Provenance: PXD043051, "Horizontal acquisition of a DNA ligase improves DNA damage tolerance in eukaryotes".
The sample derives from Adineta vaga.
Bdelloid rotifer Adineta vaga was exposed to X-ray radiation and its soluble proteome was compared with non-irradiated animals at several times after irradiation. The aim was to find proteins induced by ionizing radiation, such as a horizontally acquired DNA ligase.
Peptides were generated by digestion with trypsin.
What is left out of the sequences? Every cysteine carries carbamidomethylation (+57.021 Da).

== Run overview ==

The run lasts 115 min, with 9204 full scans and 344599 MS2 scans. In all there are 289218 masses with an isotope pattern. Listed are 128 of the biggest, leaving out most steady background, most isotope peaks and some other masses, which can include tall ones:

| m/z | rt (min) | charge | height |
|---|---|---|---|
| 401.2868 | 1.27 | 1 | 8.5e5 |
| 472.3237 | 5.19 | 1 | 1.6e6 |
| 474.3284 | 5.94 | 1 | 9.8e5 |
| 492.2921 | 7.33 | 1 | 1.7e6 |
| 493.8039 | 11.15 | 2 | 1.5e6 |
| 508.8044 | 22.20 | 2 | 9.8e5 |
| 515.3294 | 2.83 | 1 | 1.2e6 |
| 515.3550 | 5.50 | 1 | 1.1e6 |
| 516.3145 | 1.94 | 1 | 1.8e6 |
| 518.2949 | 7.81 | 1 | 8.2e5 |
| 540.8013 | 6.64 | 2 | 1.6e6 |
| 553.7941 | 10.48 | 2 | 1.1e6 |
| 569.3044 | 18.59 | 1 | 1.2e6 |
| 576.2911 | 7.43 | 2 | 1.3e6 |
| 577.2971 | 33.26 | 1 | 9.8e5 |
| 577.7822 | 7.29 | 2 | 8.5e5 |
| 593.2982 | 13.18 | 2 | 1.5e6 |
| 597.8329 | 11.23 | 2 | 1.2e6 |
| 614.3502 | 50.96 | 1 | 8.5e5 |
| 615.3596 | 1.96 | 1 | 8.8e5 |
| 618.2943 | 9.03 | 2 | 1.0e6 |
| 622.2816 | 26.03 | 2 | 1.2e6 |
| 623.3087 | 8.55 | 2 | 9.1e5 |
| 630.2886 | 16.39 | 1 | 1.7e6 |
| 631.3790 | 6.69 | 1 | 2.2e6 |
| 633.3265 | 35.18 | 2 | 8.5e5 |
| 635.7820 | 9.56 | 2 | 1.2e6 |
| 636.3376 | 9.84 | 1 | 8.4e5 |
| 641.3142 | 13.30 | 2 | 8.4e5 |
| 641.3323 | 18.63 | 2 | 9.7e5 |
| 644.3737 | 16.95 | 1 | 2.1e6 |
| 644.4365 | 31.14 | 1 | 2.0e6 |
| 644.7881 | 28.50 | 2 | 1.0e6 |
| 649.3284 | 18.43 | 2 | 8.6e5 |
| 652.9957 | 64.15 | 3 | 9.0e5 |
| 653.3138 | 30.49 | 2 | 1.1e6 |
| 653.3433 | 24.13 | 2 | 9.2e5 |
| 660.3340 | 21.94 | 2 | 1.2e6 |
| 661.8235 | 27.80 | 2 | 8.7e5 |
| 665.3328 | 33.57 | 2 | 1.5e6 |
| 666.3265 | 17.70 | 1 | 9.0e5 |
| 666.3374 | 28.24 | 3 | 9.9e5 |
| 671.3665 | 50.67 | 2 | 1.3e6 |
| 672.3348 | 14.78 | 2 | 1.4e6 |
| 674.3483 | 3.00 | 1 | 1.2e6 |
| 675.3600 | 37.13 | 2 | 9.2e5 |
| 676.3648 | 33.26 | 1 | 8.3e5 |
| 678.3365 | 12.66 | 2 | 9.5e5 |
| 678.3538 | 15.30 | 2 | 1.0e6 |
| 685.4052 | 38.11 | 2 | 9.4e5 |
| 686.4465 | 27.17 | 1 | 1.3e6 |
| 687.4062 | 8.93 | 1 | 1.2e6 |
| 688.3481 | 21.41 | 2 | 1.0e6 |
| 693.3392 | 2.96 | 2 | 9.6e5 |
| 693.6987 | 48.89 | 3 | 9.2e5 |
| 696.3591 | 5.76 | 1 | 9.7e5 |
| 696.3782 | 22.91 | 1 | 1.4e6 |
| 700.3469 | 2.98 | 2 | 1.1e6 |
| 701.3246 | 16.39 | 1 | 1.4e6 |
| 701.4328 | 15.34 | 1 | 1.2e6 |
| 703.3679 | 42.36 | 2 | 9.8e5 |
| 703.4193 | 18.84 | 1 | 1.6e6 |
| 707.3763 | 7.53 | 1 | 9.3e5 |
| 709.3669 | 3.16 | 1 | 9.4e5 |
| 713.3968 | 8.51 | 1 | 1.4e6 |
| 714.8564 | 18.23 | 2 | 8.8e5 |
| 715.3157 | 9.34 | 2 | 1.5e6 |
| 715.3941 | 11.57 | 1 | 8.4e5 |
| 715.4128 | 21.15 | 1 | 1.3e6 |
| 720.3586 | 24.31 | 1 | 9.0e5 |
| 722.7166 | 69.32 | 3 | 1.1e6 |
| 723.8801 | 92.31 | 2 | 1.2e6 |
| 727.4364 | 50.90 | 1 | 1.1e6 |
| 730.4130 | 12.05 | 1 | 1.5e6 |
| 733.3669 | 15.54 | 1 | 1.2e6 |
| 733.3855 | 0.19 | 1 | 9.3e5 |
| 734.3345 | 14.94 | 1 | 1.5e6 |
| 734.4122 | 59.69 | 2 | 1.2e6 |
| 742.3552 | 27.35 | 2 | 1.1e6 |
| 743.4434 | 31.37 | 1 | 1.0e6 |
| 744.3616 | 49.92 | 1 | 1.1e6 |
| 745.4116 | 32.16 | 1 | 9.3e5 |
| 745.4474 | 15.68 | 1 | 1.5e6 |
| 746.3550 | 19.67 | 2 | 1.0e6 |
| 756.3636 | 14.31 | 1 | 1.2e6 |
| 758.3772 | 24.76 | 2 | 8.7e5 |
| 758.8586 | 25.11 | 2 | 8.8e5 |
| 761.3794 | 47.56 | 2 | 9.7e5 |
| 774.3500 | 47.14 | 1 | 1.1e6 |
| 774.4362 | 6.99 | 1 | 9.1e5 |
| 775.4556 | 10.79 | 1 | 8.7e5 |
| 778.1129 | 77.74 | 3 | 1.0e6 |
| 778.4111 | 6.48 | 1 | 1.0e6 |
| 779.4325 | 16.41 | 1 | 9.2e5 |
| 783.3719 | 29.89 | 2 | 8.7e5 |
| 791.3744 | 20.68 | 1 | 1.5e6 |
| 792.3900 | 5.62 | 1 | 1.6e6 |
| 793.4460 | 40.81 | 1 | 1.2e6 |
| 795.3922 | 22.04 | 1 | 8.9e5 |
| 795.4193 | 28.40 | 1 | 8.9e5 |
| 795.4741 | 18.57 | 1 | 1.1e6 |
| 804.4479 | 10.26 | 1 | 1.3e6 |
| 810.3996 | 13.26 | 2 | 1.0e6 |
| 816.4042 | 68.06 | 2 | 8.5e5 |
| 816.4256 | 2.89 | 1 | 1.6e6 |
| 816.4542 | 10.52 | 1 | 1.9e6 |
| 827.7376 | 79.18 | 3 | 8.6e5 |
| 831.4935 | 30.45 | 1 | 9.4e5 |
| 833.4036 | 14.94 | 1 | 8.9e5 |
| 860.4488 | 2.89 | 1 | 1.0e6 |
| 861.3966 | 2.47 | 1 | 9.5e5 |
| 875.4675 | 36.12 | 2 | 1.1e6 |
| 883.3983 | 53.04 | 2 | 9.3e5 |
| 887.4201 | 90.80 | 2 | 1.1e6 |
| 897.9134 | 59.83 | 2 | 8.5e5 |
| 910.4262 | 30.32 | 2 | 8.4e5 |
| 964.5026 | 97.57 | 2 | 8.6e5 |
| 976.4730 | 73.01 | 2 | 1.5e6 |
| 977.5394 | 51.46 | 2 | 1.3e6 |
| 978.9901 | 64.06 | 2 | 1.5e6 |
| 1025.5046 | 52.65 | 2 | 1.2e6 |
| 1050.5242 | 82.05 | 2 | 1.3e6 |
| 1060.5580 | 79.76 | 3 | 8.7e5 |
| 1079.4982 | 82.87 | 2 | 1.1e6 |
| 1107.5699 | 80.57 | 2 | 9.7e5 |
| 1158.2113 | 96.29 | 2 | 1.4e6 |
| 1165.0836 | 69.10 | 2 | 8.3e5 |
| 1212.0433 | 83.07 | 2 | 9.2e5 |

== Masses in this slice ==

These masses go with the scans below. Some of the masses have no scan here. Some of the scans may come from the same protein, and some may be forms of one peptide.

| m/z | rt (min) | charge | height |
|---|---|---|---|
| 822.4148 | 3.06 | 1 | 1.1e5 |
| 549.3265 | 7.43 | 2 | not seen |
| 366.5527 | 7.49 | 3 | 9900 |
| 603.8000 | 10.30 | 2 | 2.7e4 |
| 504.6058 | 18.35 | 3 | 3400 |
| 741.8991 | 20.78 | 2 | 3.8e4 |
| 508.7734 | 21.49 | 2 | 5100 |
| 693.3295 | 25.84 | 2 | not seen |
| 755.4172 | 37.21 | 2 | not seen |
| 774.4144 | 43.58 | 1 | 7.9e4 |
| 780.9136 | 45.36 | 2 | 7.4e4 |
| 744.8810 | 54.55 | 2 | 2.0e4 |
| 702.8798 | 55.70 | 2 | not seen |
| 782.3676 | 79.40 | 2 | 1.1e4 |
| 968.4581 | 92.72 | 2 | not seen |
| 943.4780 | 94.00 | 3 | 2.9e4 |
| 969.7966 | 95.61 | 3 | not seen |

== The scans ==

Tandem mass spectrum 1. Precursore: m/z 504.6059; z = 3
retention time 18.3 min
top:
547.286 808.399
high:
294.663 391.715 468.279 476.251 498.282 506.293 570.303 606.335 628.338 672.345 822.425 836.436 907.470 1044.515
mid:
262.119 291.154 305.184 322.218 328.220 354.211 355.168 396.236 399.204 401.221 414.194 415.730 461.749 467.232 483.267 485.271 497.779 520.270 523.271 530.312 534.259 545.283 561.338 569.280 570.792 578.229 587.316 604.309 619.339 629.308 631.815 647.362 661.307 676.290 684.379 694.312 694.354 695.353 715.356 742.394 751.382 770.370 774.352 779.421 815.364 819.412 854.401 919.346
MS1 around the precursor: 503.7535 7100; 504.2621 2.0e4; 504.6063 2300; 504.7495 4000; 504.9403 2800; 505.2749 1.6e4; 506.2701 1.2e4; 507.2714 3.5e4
Peak annotations: y_3 = 305.184, y_5 = 476.251, y_6 = 547.286, y_7 = 694.354, y_8 = 808.399, y_9 = 907.470, y_10 = 1044.515, b_4 = 468.279, b_8(2+) = 483.267, b_11(2+) = 604.309, y_4-18 = 401.221, y_11-18(2+) = 570.303, y_11-17(2+) = 570.792, b_5-17(2+) = 294.663
Putative IDs:
  KEPIHVNFAGNSAK (confidence 0.99)

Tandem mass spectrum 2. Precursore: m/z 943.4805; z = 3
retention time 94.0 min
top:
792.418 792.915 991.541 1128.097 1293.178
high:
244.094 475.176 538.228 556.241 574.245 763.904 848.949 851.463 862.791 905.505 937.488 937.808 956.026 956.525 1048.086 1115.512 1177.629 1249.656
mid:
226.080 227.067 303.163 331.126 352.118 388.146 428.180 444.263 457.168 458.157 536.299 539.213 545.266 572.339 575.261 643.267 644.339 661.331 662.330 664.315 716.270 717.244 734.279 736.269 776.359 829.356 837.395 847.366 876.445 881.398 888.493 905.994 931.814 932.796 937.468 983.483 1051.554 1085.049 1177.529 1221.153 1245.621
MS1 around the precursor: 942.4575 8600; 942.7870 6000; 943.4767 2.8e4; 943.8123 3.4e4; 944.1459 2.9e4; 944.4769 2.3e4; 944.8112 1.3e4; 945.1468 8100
Peak annotations: y_6 = 661.331, y_13(2+) = 763.904, y_14(2+) = 792.418, y_15(2+) = 848.949, y_16(2+) = 905.505, y_17(2+) = 956.026, y_18(2+) = 991.541, y_19(2+) = 1048.086, y_20(2+) = 1128.097, y_21(2+) = 1177.629, y_22(2+) = 1221.153, y_23(2+) = 1249.656, y_24(2+) = 1293.178, b_2 = 244.094, b_3 = 331.126, b_4 = 388.146, b_5 = 475.176, b_6 = 574.245, b_7 = 734.279, b_8 = 847.366, b_12 = 1245.621, b_2-18 = 226.080, b_2-17 = 227.067, b_5-18 = 457.168, b_5-17 = 458.157, b_6-18 = 556.241, b_7-18 = 716.270, b_7-17 = 717.244, b_8-18 = 829.356, b_11-17 = 1115.512, p-18(3+) = 937.468, p-17(3+) = 937.808, y_14(2+) isotope = 792.915, y_17(2+) isotope = 956.525
Putative IDs:
  DQSGSVCIATLIGPEHIYLINLGDSR (confidence 0.99)

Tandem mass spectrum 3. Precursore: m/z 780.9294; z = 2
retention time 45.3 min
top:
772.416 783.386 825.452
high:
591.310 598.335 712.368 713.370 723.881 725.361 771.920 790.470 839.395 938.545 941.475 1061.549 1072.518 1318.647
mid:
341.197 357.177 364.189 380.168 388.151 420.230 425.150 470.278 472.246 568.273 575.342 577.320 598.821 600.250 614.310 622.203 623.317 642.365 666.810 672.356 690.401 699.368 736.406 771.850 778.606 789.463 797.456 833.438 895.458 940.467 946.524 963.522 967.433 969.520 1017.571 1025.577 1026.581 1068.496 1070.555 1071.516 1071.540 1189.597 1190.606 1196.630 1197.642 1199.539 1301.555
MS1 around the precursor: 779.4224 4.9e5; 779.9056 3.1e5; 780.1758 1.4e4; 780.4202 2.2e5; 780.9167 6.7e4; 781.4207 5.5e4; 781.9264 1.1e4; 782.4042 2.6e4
Peak annotations: y_6 = 623.317, y_7 = 736.406, y_9 = 963.522, b_5 = 598.335, b_6 = 712.368, b_7 = 825.452, b_8 = 938.545, b_9 = 1025.577, b_11 = 1196.630, b_11(2+) = 598.821, b_12(2+) = 672.356, b_13-17(2+) = 699.368, p-18(2+) = 771.920, p-17(2+) = 772.416, b_11 isotope = 1197.642
Putative IDs:
  RVLNDNILSGNFAK (confidence 0.99)

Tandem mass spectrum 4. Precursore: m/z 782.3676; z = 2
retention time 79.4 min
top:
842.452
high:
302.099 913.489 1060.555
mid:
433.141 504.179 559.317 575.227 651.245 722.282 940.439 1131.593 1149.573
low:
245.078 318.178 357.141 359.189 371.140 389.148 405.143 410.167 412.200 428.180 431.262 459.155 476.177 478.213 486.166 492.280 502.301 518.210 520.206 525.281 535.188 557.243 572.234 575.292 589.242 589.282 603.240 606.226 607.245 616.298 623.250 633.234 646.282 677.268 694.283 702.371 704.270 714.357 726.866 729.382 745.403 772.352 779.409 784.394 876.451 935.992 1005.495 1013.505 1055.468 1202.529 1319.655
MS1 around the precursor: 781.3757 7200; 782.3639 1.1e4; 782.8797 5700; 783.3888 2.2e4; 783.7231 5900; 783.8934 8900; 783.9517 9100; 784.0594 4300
Peak annotations: y_4 = 318.178, y_5 = 431.262, y_6 = 502.301, y_7 = 559.317, y_8 = 745.403, y_9 = 842.452, y_10 = 913.489, y_11 = 1060.555, y_12 = 1131.593, y_14 = 1319.655, b_2 = 245.078, b_3 = 302.099, b_4 = 433.141, b_5 = 504.179, b_6 = 651.245, b_7 = 722.282, b_5-18 = 486.166, b_6-18 = 633.234, b_7-18 = 704.270, a_4 = 405.143, a_6 = 623.250, a_7 = 694.283, internal EGMA = 389.148, internal APWG = 412.200, internal PWGAL = 525.281
Putative IDs:
  DEGMAFAPWGALGGGK (confidence 0.99)

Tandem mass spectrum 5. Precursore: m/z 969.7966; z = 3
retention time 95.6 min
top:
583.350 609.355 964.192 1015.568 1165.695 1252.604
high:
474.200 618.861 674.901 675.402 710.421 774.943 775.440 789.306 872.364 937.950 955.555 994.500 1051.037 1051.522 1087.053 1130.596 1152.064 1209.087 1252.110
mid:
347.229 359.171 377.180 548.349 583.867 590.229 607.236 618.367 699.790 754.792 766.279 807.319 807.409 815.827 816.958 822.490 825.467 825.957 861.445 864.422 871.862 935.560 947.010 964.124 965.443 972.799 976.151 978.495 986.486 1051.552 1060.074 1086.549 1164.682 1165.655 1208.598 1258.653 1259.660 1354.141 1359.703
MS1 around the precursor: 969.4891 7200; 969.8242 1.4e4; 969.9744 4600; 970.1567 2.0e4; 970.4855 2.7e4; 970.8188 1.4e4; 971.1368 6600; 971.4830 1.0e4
Peak annotations: y_7 = 861.445, y_14(2+) = 864.422, y_15(2+) = 937.950, y_16(2+) = 994.500, y_17(2+) = 1051.037, y_18(2+) = 1086.549, y_20(2+) = 1208.598, y_21(2+) = 1252.110, y_23(2+) = 1354.141, b_6 = 607.236, b_8 = 807.319, b_5-18 = 474.200, b_8-18 = 789.306, p-17(3+) = 964.124, y_18(2+) isotope = 1087.053, y_21(2+) isotope = 1252.604
Putative IDs:
  EAGFSDEAILFDMYLSKEPAEIFER (confidence 0.90)
Further peaks fit a co-eluting peptide: RPLIDQVIQTALAETQDPEEISITVK (3+, m/z 969.86): y_3 = 347.229, y_9 = 1015.568, y_10 = 1130.596, y_11 = 1258.653, y_12 = 1359.703

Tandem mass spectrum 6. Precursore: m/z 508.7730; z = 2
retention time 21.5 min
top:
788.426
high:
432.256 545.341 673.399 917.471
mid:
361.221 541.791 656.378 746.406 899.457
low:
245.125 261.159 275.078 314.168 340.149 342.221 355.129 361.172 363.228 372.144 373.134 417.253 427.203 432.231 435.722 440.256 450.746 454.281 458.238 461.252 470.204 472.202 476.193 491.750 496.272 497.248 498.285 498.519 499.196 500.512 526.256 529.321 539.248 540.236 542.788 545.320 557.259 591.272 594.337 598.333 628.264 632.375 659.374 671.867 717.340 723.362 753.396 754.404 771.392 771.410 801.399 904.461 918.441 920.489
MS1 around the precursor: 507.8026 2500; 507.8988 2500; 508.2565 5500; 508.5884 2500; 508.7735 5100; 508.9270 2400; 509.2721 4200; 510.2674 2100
Peak annotations: y_3 = 361.221, y_4 = 432.256, y_5 = 545.341, y_6 = 673.399, y_7 = 788.426, y_8 = 917.471, b_4 = 472.202, y_2-17 = 245.125, y_6-17 = 656.378, y_8-18 = 899.457, internal EDQ = 373.134
Putative IDs:
  VEDQLAVSR (confidence 0.99)

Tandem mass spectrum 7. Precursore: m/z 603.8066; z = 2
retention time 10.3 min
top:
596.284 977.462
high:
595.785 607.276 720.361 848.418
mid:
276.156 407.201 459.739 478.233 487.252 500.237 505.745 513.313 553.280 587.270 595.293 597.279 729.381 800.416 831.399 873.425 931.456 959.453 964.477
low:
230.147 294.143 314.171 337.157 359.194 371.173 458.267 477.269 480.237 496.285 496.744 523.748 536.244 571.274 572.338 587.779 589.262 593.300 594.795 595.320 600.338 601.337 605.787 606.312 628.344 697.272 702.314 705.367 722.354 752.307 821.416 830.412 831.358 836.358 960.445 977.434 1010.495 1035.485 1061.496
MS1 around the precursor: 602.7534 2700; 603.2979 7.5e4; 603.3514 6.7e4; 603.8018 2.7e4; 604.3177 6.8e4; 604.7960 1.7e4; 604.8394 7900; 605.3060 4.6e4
Peak annotations: none
Putative IDs: not identified

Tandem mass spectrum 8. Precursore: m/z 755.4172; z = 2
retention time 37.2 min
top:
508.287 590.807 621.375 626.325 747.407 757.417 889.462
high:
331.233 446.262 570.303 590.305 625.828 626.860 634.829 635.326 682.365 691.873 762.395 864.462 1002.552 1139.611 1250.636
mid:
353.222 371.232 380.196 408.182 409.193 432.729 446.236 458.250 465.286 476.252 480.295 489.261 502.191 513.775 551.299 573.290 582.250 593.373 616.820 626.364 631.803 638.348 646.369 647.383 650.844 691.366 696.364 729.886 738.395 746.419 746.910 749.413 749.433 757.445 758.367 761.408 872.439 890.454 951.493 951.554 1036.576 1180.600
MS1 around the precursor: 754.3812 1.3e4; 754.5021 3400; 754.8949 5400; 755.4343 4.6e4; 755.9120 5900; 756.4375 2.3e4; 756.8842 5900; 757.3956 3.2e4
Peak annotations: y_3 = 331.233, y_4 = 446.262, y_6 = 646.369, y_7 = 761.408, y_8 = 889.462, y_9 = 1002.552, y_10 = 1139.611, y_10(2+) = 570.303, y_11(2+) = 634.829, y_12(2+) = 691.366, b_3 = 371.232, b_4 = 508.287, b_5 = 621.375, b_6 = 749.433, b_7 = 864.462, b_7(2+) = 432.729, b_8 = 951.493, b_8(2+) = 476.252, b_10(2+) = 590.305, b_11 = 1250.636, b_11(2+) = 625.828, b_12(2+) = 682.365, y_8-17 = 872.439, y_11-17(2+) = 626.325, b_3-18 = 353.222, b_11-18(2+) = 616.820, a_4 = 480.295, p-18(2+) = 746.419, p-17(2+) = 746.910, internal IEH = 380.196, b_10(2+) isotope = 590.807, y_11(2+) isotope = 635.326, y_12(2+) isotope = 691.873
Putative IDs:
  KIEHLQDSIDALK (confidence 0.99)

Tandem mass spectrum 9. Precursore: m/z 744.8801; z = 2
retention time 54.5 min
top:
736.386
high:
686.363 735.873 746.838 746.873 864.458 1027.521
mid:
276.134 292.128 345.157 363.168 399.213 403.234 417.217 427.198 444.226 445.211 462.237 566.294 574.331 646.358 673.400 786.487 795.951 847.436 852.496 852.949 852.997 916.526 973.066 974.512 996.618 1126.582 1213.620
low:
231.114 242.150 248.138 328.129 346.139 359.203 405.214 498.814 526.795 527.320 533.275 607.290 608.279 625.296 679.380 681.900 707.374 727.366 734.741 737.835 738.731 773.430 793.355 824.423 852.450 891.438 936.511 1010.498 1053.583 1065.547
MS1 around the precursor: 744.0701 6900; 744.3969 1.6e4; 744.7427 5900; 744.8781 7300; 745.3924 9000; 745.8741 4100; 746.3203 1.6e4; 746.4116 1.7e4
Peak annotations: y_4 = 403.234, y_5 = 566.294, y_6 = 679.380, y_7 = 736.386, y_8 = 864.458, y_9 = 1027.521, y_10 = 1126.582, y_11 = 1213.620, b_2 = 276.134, b_3 = 363.168, b_4 = 462.237, b_5 = 625.296, y_8-17 = 847.436, y_9-17 = 1010.498, b_3-18 = 345.157, b_3-17 = 346.139, b_4-18 = 444.226, b_4-17 = 445.211, b_5-18 = 607.290, b_5-17 = 608.279, b_7-17 = 793.355, a_2 = 248.138, p-18(2+) = 735.873, internal YQ = 292.128
Putative IDs:
  QFSVYQGLYNAAK (confidence 0.99)
Further peaks fit a co-eluting peptide: LGLDKPSVNQIELHPWQQK (3+, m/z 744.07): b_5 = 527.320, y_5 = 686.363, y_7 = 936.511, y_8 = 1065.547

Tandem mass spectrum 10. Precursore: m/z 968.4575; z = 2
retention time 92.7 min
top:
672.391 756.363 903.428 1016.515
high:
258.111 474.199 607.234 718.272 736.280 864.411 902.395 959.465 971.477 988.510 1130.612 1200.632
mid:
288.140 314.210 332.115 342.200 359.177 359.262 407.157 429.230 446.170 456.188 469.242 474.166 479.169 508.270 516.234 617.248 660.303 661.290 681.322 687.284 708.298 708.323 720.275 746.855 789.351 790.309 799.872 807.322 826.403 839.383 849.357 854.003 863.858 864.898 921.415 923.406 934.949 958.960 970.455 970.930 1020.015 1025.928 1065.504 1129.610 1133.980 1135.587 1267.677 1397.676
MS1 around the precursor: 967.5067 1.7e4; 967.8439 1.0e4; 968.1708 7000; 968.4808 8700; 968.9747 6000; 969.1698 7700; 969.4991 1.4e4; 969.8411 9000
Peak annotations: y_6 = 756.363, y_7 = 903.428, y_8 = 1016.515, y_9 = 1129.610, y_10 = 1200.632, b_3 = 258.111, b_6 = 607.234, b_7 = 736.280, b_8 = 807.322, b_5-18 = 474.199, b_7-18 = 718.272, b_9-18 = 902.395, p-18(2+) = 959.465, internal GFSD = 407.157
Putative IDs:
  EAGFSDEAILFDMYLSK (confidence 0.90)

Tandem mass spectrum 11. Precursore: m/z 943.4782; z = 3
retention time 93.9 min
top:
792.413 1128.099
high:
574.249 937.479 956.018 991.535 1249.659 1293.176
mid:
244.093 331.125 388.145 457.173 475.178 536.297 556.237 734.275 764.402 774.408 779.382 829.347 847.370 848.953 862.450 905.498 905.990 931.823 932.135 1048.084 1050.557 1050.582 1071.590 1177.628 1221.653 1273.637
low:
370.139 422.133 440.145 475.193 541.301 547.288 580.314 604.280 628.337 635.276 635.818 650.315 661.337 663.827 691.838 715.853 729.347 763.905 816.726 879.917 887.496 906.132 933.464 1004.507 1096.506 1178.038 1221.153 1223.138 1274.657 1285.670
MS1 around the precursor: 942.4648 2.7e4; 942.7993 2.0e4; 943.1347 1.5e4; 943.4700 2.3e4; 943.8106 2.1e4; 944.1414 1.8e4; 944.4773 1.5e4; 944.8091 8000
The same precursor as scan 2 and at about the same time. The peaks in common include that scan's y_17(2+), y_18(2+), y_19(2+), y_20(2+), y_21(2+), y_22(2+), y_23(2+) and y_24(2+).
Peak annotations: y_5 = 547.288, y_6 = 661.337, y_7 = 774.408, y_8 = 887.496, y_9 = 1050.557, y_13(2+) = 763.905, y_14(2+) = 792.413, y_15(2+) = 848.953, y_16(2+) = 905.498, y_17(2+) = 956.018, y_18(2+) = 991.535, y_19(2+) = 1048.084, y_20(2+) = 1128.099, y_21(2+) = 1177.628, y_22(2+) = 1221.153, y_23(2+) = 1249.659, y_24(2+) = 1293.176, y_24(3+) = 862.450, b_2 = 244.093, b_3 = 331.125, b_4 = 388.145, b_5 = 475.178, b_6 = 574.249, b_7 = 734.275, b_8 = 847.370, b_4-18 = 370.139, b_5-18 = 457.173, b_6-18 = 556.237, b_8-18 = 829.347, p-18(3+) = 937.479, y_13(2+) isotope = 764.402
Putative IDs:
  DQSGSVCIATLIGPEHIYLINLGDSR (confidence 0.99)

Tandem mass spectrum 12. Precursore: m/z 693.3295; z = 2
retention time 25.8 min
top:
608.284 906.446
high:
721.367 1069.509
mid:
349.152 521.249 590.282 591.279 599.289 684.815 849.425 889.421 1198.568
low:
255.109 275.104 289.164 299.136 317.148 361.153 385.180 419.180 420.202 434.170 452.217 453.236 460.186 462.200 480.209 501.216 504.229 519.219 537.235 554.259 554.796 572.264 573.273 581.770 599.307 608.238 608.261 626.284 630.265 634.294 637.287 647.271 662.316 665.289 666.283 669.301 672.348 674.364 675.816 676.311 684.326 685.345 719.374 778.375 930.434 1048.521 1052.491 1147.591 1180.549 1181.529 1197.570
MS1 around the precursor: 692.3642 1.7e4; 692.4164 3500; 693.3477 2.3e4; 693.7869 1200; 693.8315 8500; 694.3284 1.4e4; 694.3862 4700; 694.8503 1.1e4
Peak annotations: y_2 = 289.164, y_3 = 420.202, y_4 = 521.249, y_5 = 608.284, y_6 = 721.367, y_7 = 849.425, y_8 = 906.446, y_9 = 1069.509, y_10 = 1197.570, y_10(2+) = 599.289, b_3 = 317.148, b_4 = 480.209, b_5 = 537.235, b_6 = 665.289, b_7 = 778.375, y_4-17 = 504.229, y_8-17 = 889.421, y_9-17 = 1052.491, y_10-17 = 1180.549, y_11-17(2+) = 634.294, b_3-18 = 299.136, b_4-18 = 462.200, b_5-18 = 519.219, a_4 = 452.217, p-18(2+) = 684.326, p-17(2+) = 684.815, internal QYG = 349.152, internal STMN = 434.170
Putative IDs:
  TSQYGQLSTMNR (confidence 0.99)

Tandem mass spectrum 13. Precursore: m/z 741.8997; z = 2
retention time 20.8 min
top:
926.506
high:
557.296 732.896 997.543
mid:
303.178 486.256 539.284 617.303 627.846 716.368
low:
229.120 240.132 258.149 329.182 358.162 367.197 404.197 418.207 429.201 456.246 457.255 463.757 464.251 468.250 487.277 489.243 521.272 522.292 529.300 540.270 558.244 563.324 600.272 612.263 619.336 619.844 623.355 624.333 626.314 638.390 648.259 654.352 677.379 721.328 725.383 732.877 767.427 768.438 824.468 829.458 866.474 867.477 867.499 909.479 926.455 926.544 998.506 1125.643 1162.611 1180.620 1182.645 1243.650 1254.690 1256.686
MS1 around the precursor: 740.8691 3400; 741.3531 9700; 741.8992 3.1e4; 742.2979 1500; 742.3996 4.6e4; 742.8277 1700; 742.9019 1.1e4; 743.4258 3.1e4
Peak annotations: y_2 = 303.178, y_3 = 418.207, y_4 = 489.243, y_5 = 617.303, y_6 = 716.368, y_7 = 829.458, y_8 = 926.506, y_8(2+) = 463.757, y_9 = 997.543, y_10 = 1125.643, y_10(2+) = 563.324, y_11 = 1254.690, y_11(2+) = 627.846, y_12(2+) = 677.379, b_2 = 229.120, b_3 = 358.162, b_4 = 486.256, b_5 = 557.296, b_6 = 654.352, b_7 = 767.427, b_11 = 1180.620, y_5-17 = 600.272, y_8-17 = 909.479, y_11-17(2+) = 619.336, b_4-18 = 468.250, b_5-18 = 539.284, b_5-17 = 540.270, b_11-18 = 1162.611, a_5 = 529.300, p-18(2+) = 732.896, internal EKA = 329.182, internal PIVQAD = 624.333
Putative IDs:
  EVEKAPIVQADQR (confidence 0.99)

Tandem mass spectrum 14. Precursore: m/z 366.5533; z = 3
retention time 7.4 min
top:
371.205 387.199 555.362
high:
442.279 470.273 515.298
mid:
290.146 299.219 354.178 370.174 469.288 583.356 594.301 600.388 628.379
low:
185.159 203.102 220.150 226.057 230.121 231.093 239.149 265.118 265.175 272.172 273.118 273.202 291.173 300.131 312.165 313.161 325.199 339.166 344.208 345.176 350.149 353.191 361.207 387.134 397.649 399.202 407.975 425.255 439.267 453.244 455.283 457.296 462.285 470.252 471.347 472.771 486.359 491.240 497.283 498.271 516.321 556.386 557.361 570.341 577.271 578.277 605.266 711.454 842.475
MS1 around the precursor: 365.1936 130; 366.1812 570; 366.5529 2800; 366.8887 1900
Peak annotations: y_2 = 290.146, y_3 = 387.199, y_4 = 515.298, y_5 = 628.379, y_7 = 842.475, b_3 = 371.205, b_4 = 470.273, b_5 = 583.356, b_6 = 711.454, y_2-17 = 273.118, y_3-17 = 370.174, y_4-18 = 497.283, y_4-17 = 498.271, b_2-17 = 239.149, b_3-18 = 353.191, b_3-17 = 354.178, b_4-17 = 453.244, a_4 = 442.279, a_5 = 555.362
Putative IDs:
  VRDVLKPDR (confidence 0.99)

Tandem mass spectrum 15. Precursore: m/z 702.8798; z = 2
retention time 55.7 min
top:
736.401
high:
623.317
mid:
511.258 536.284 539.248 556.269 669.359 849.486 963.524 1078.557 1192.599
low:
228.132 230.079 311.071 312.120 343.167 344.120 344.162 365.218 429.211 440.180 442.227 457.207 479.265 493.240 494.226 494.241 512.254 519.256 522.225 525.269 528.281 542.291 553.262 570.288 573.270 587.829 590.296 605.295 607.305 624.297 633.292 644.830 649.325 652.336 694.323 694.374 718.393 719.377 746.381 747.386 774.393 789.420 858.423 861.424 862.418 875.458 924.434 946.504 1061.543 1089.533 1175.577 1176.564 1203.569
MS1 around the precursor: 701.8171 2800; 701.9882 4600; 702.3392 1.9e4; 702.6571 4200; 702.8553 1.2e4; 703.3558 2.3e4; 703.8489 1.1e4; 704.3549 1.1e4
Against scan 3, the neutral mass is about 156.10 Da lighter. Recurring here: that scan's y_6, y_7 and y_9. Shifted by that mass: that scan's b_5 to 442.227 (b_4 here), b_6 to 556.269 (b_5 here), b_7 to 669.359 (b_6 here).
Peak annotations: y_3 = 365.218, y_4 = 479.265, y_5 = 536.284, y_6 = 623.317, y_7 = 736.401, y_8 = 849.486, y_9 = 963.524, y_10 = 1078.557, y_11 = 1192.599, b_4 = 442.227, b_5 = 556.269, b_6 = 669.359, y_5-17 = 519.256, y_7-18 = 718.393, y_7-17 = 719.377, y_9-17 = 946.504, y_11-17 = 1175.577, y_12-17(2+) = 644.830, b_5-17 = 539.248, b_6-17 = 652.336, a_5 = 528.281, internal ND = 230.079, internal NDN = 344.120, internal LNDN = 457.207
Putative IDs:
  VLNDNILSGNFAK (confidence 0.99)

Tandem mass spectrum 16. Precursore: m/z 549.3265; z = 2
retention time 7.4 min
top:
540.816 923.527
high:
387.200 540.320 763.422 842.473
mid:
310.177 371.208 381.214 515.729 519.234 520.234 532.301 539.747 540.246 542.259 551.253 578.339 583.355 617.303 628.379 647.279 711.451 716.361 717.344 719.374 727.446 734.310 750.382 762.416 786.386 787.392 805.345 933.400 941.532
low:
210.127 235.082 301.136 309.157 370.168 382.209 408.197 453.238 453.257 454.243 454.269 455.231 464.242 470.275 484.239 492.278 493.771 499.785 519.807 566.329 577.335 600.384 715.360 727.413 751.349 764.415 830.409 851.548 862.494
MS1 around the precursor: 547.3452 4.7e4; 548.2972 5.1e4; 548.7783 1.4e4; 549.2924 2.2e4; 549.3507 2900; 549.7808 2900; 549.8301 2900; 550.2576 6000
The same neutral mass as scan 14, at another charge and at about the same time. The peaks in common include that scan's b_3, b_4, b_5, b_6, y_3, y_5 and y_7.
Peak annotations: y_3 = 387.200, y_5 = 628.379, y_6 = 727.446, y_7 = 842.473, y_8(2+) = 499.785, b_3 = 371.208, b_4 = 470.275, b_5 = 583.355, b_6 = 711.451, b_8 = 923.527, y_3-17 = 370.168, b_4-17 = 453.238, b_5-17 = 566.329, b_8-18(2+) = 453.257, p-18(2+) = 540.320, p-17(2+) = 540.816, internal LKPD = 454.269
Putative IDs:
  VRDVLKPDR (confidence 0.99)

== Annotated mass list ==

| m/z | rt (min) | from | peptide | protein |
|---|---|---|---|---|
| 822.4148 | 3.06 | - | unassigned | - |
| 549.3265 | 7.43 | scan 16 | VRDVLKPDR | ilv3 |
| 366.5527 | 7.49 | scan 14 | VRDVLKPDR | ilv3 |
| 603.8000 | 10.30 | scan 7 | unassigned | - |
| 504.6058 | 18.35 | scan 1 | KEPIHVNFAGNSAK | NADP-dependent oxidoreductase domain-containing protein (A0A813PQS6) |
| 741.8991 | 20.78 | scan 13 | EVEKAPIVQADQR | ilv3 |
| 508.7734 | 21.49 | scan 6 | VEDQLAVSR | PPM-type phosphatase domain-containing protein (A0A815REA5) |
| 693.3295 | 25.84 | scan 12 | TSQYGQLSTMNR | ilv3 |
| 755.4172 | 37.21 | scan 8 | KIEHLQDSIDALK | a variant or close relative of NADP-dependent oxidoreductase domain-containing protein (A0A813PQS6) |
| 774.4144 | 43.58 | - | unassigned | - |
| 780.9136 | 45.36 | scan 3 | RVLNDNILSGNFAK | ilv3 |
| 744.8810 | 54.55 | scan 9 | QFSVYQGLYNAAK | NADP-dependent oxidoreductase domain-containing protein (A0A813PQS6) |
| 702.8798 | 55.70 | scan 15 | VLNDNILSGNFAK | ilv3 |
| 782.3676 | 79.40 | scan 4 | DEGMAFAPWGALGGGK | a variant or close relative of NADP-dependent oxidoreductase domain-containing protein (A0A813PQS6) |
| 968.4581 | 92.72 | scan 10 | EAGFSDEAILFDMYLSK | ilv3 |
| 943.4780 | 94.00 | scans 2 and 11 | DQSGSVCIATLIGPEHIYLINLGDSR | PPM-type phosphatase domain-containing protein (A0A815REA5) |
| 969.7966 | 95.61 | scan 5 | EAGFSDEAILFDMYLSKEPAEIFER | ilv3 |

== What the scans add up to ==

- Scans 1, 4, 8 and 9: 4 peptides of NADP-dependent oxidoreductase domain-containing protein (BJG266_LOCUS4836, A0A813PQS6, Adineta steineri) or of its close relatives.
- Scans 2, 6 and 11: 2 peptides of PPM-type phosphatase domain-containing protein (EDS130_LOCUS35001, A0A815REA5, Adineta ricciae). These scans cover residues 126-151 and 196-204 of its 293 residues.
- Scans 3, 5, 10, 12, 13, 14, 15 and 16: 7 peptides of Acetohydroxy-acid reductoisomerase (ilv3, A0A4V6MB81, Adineta vaga). These scans cover residues 217-241, 257-268, 280-293 and 311-332 of its 334 residues.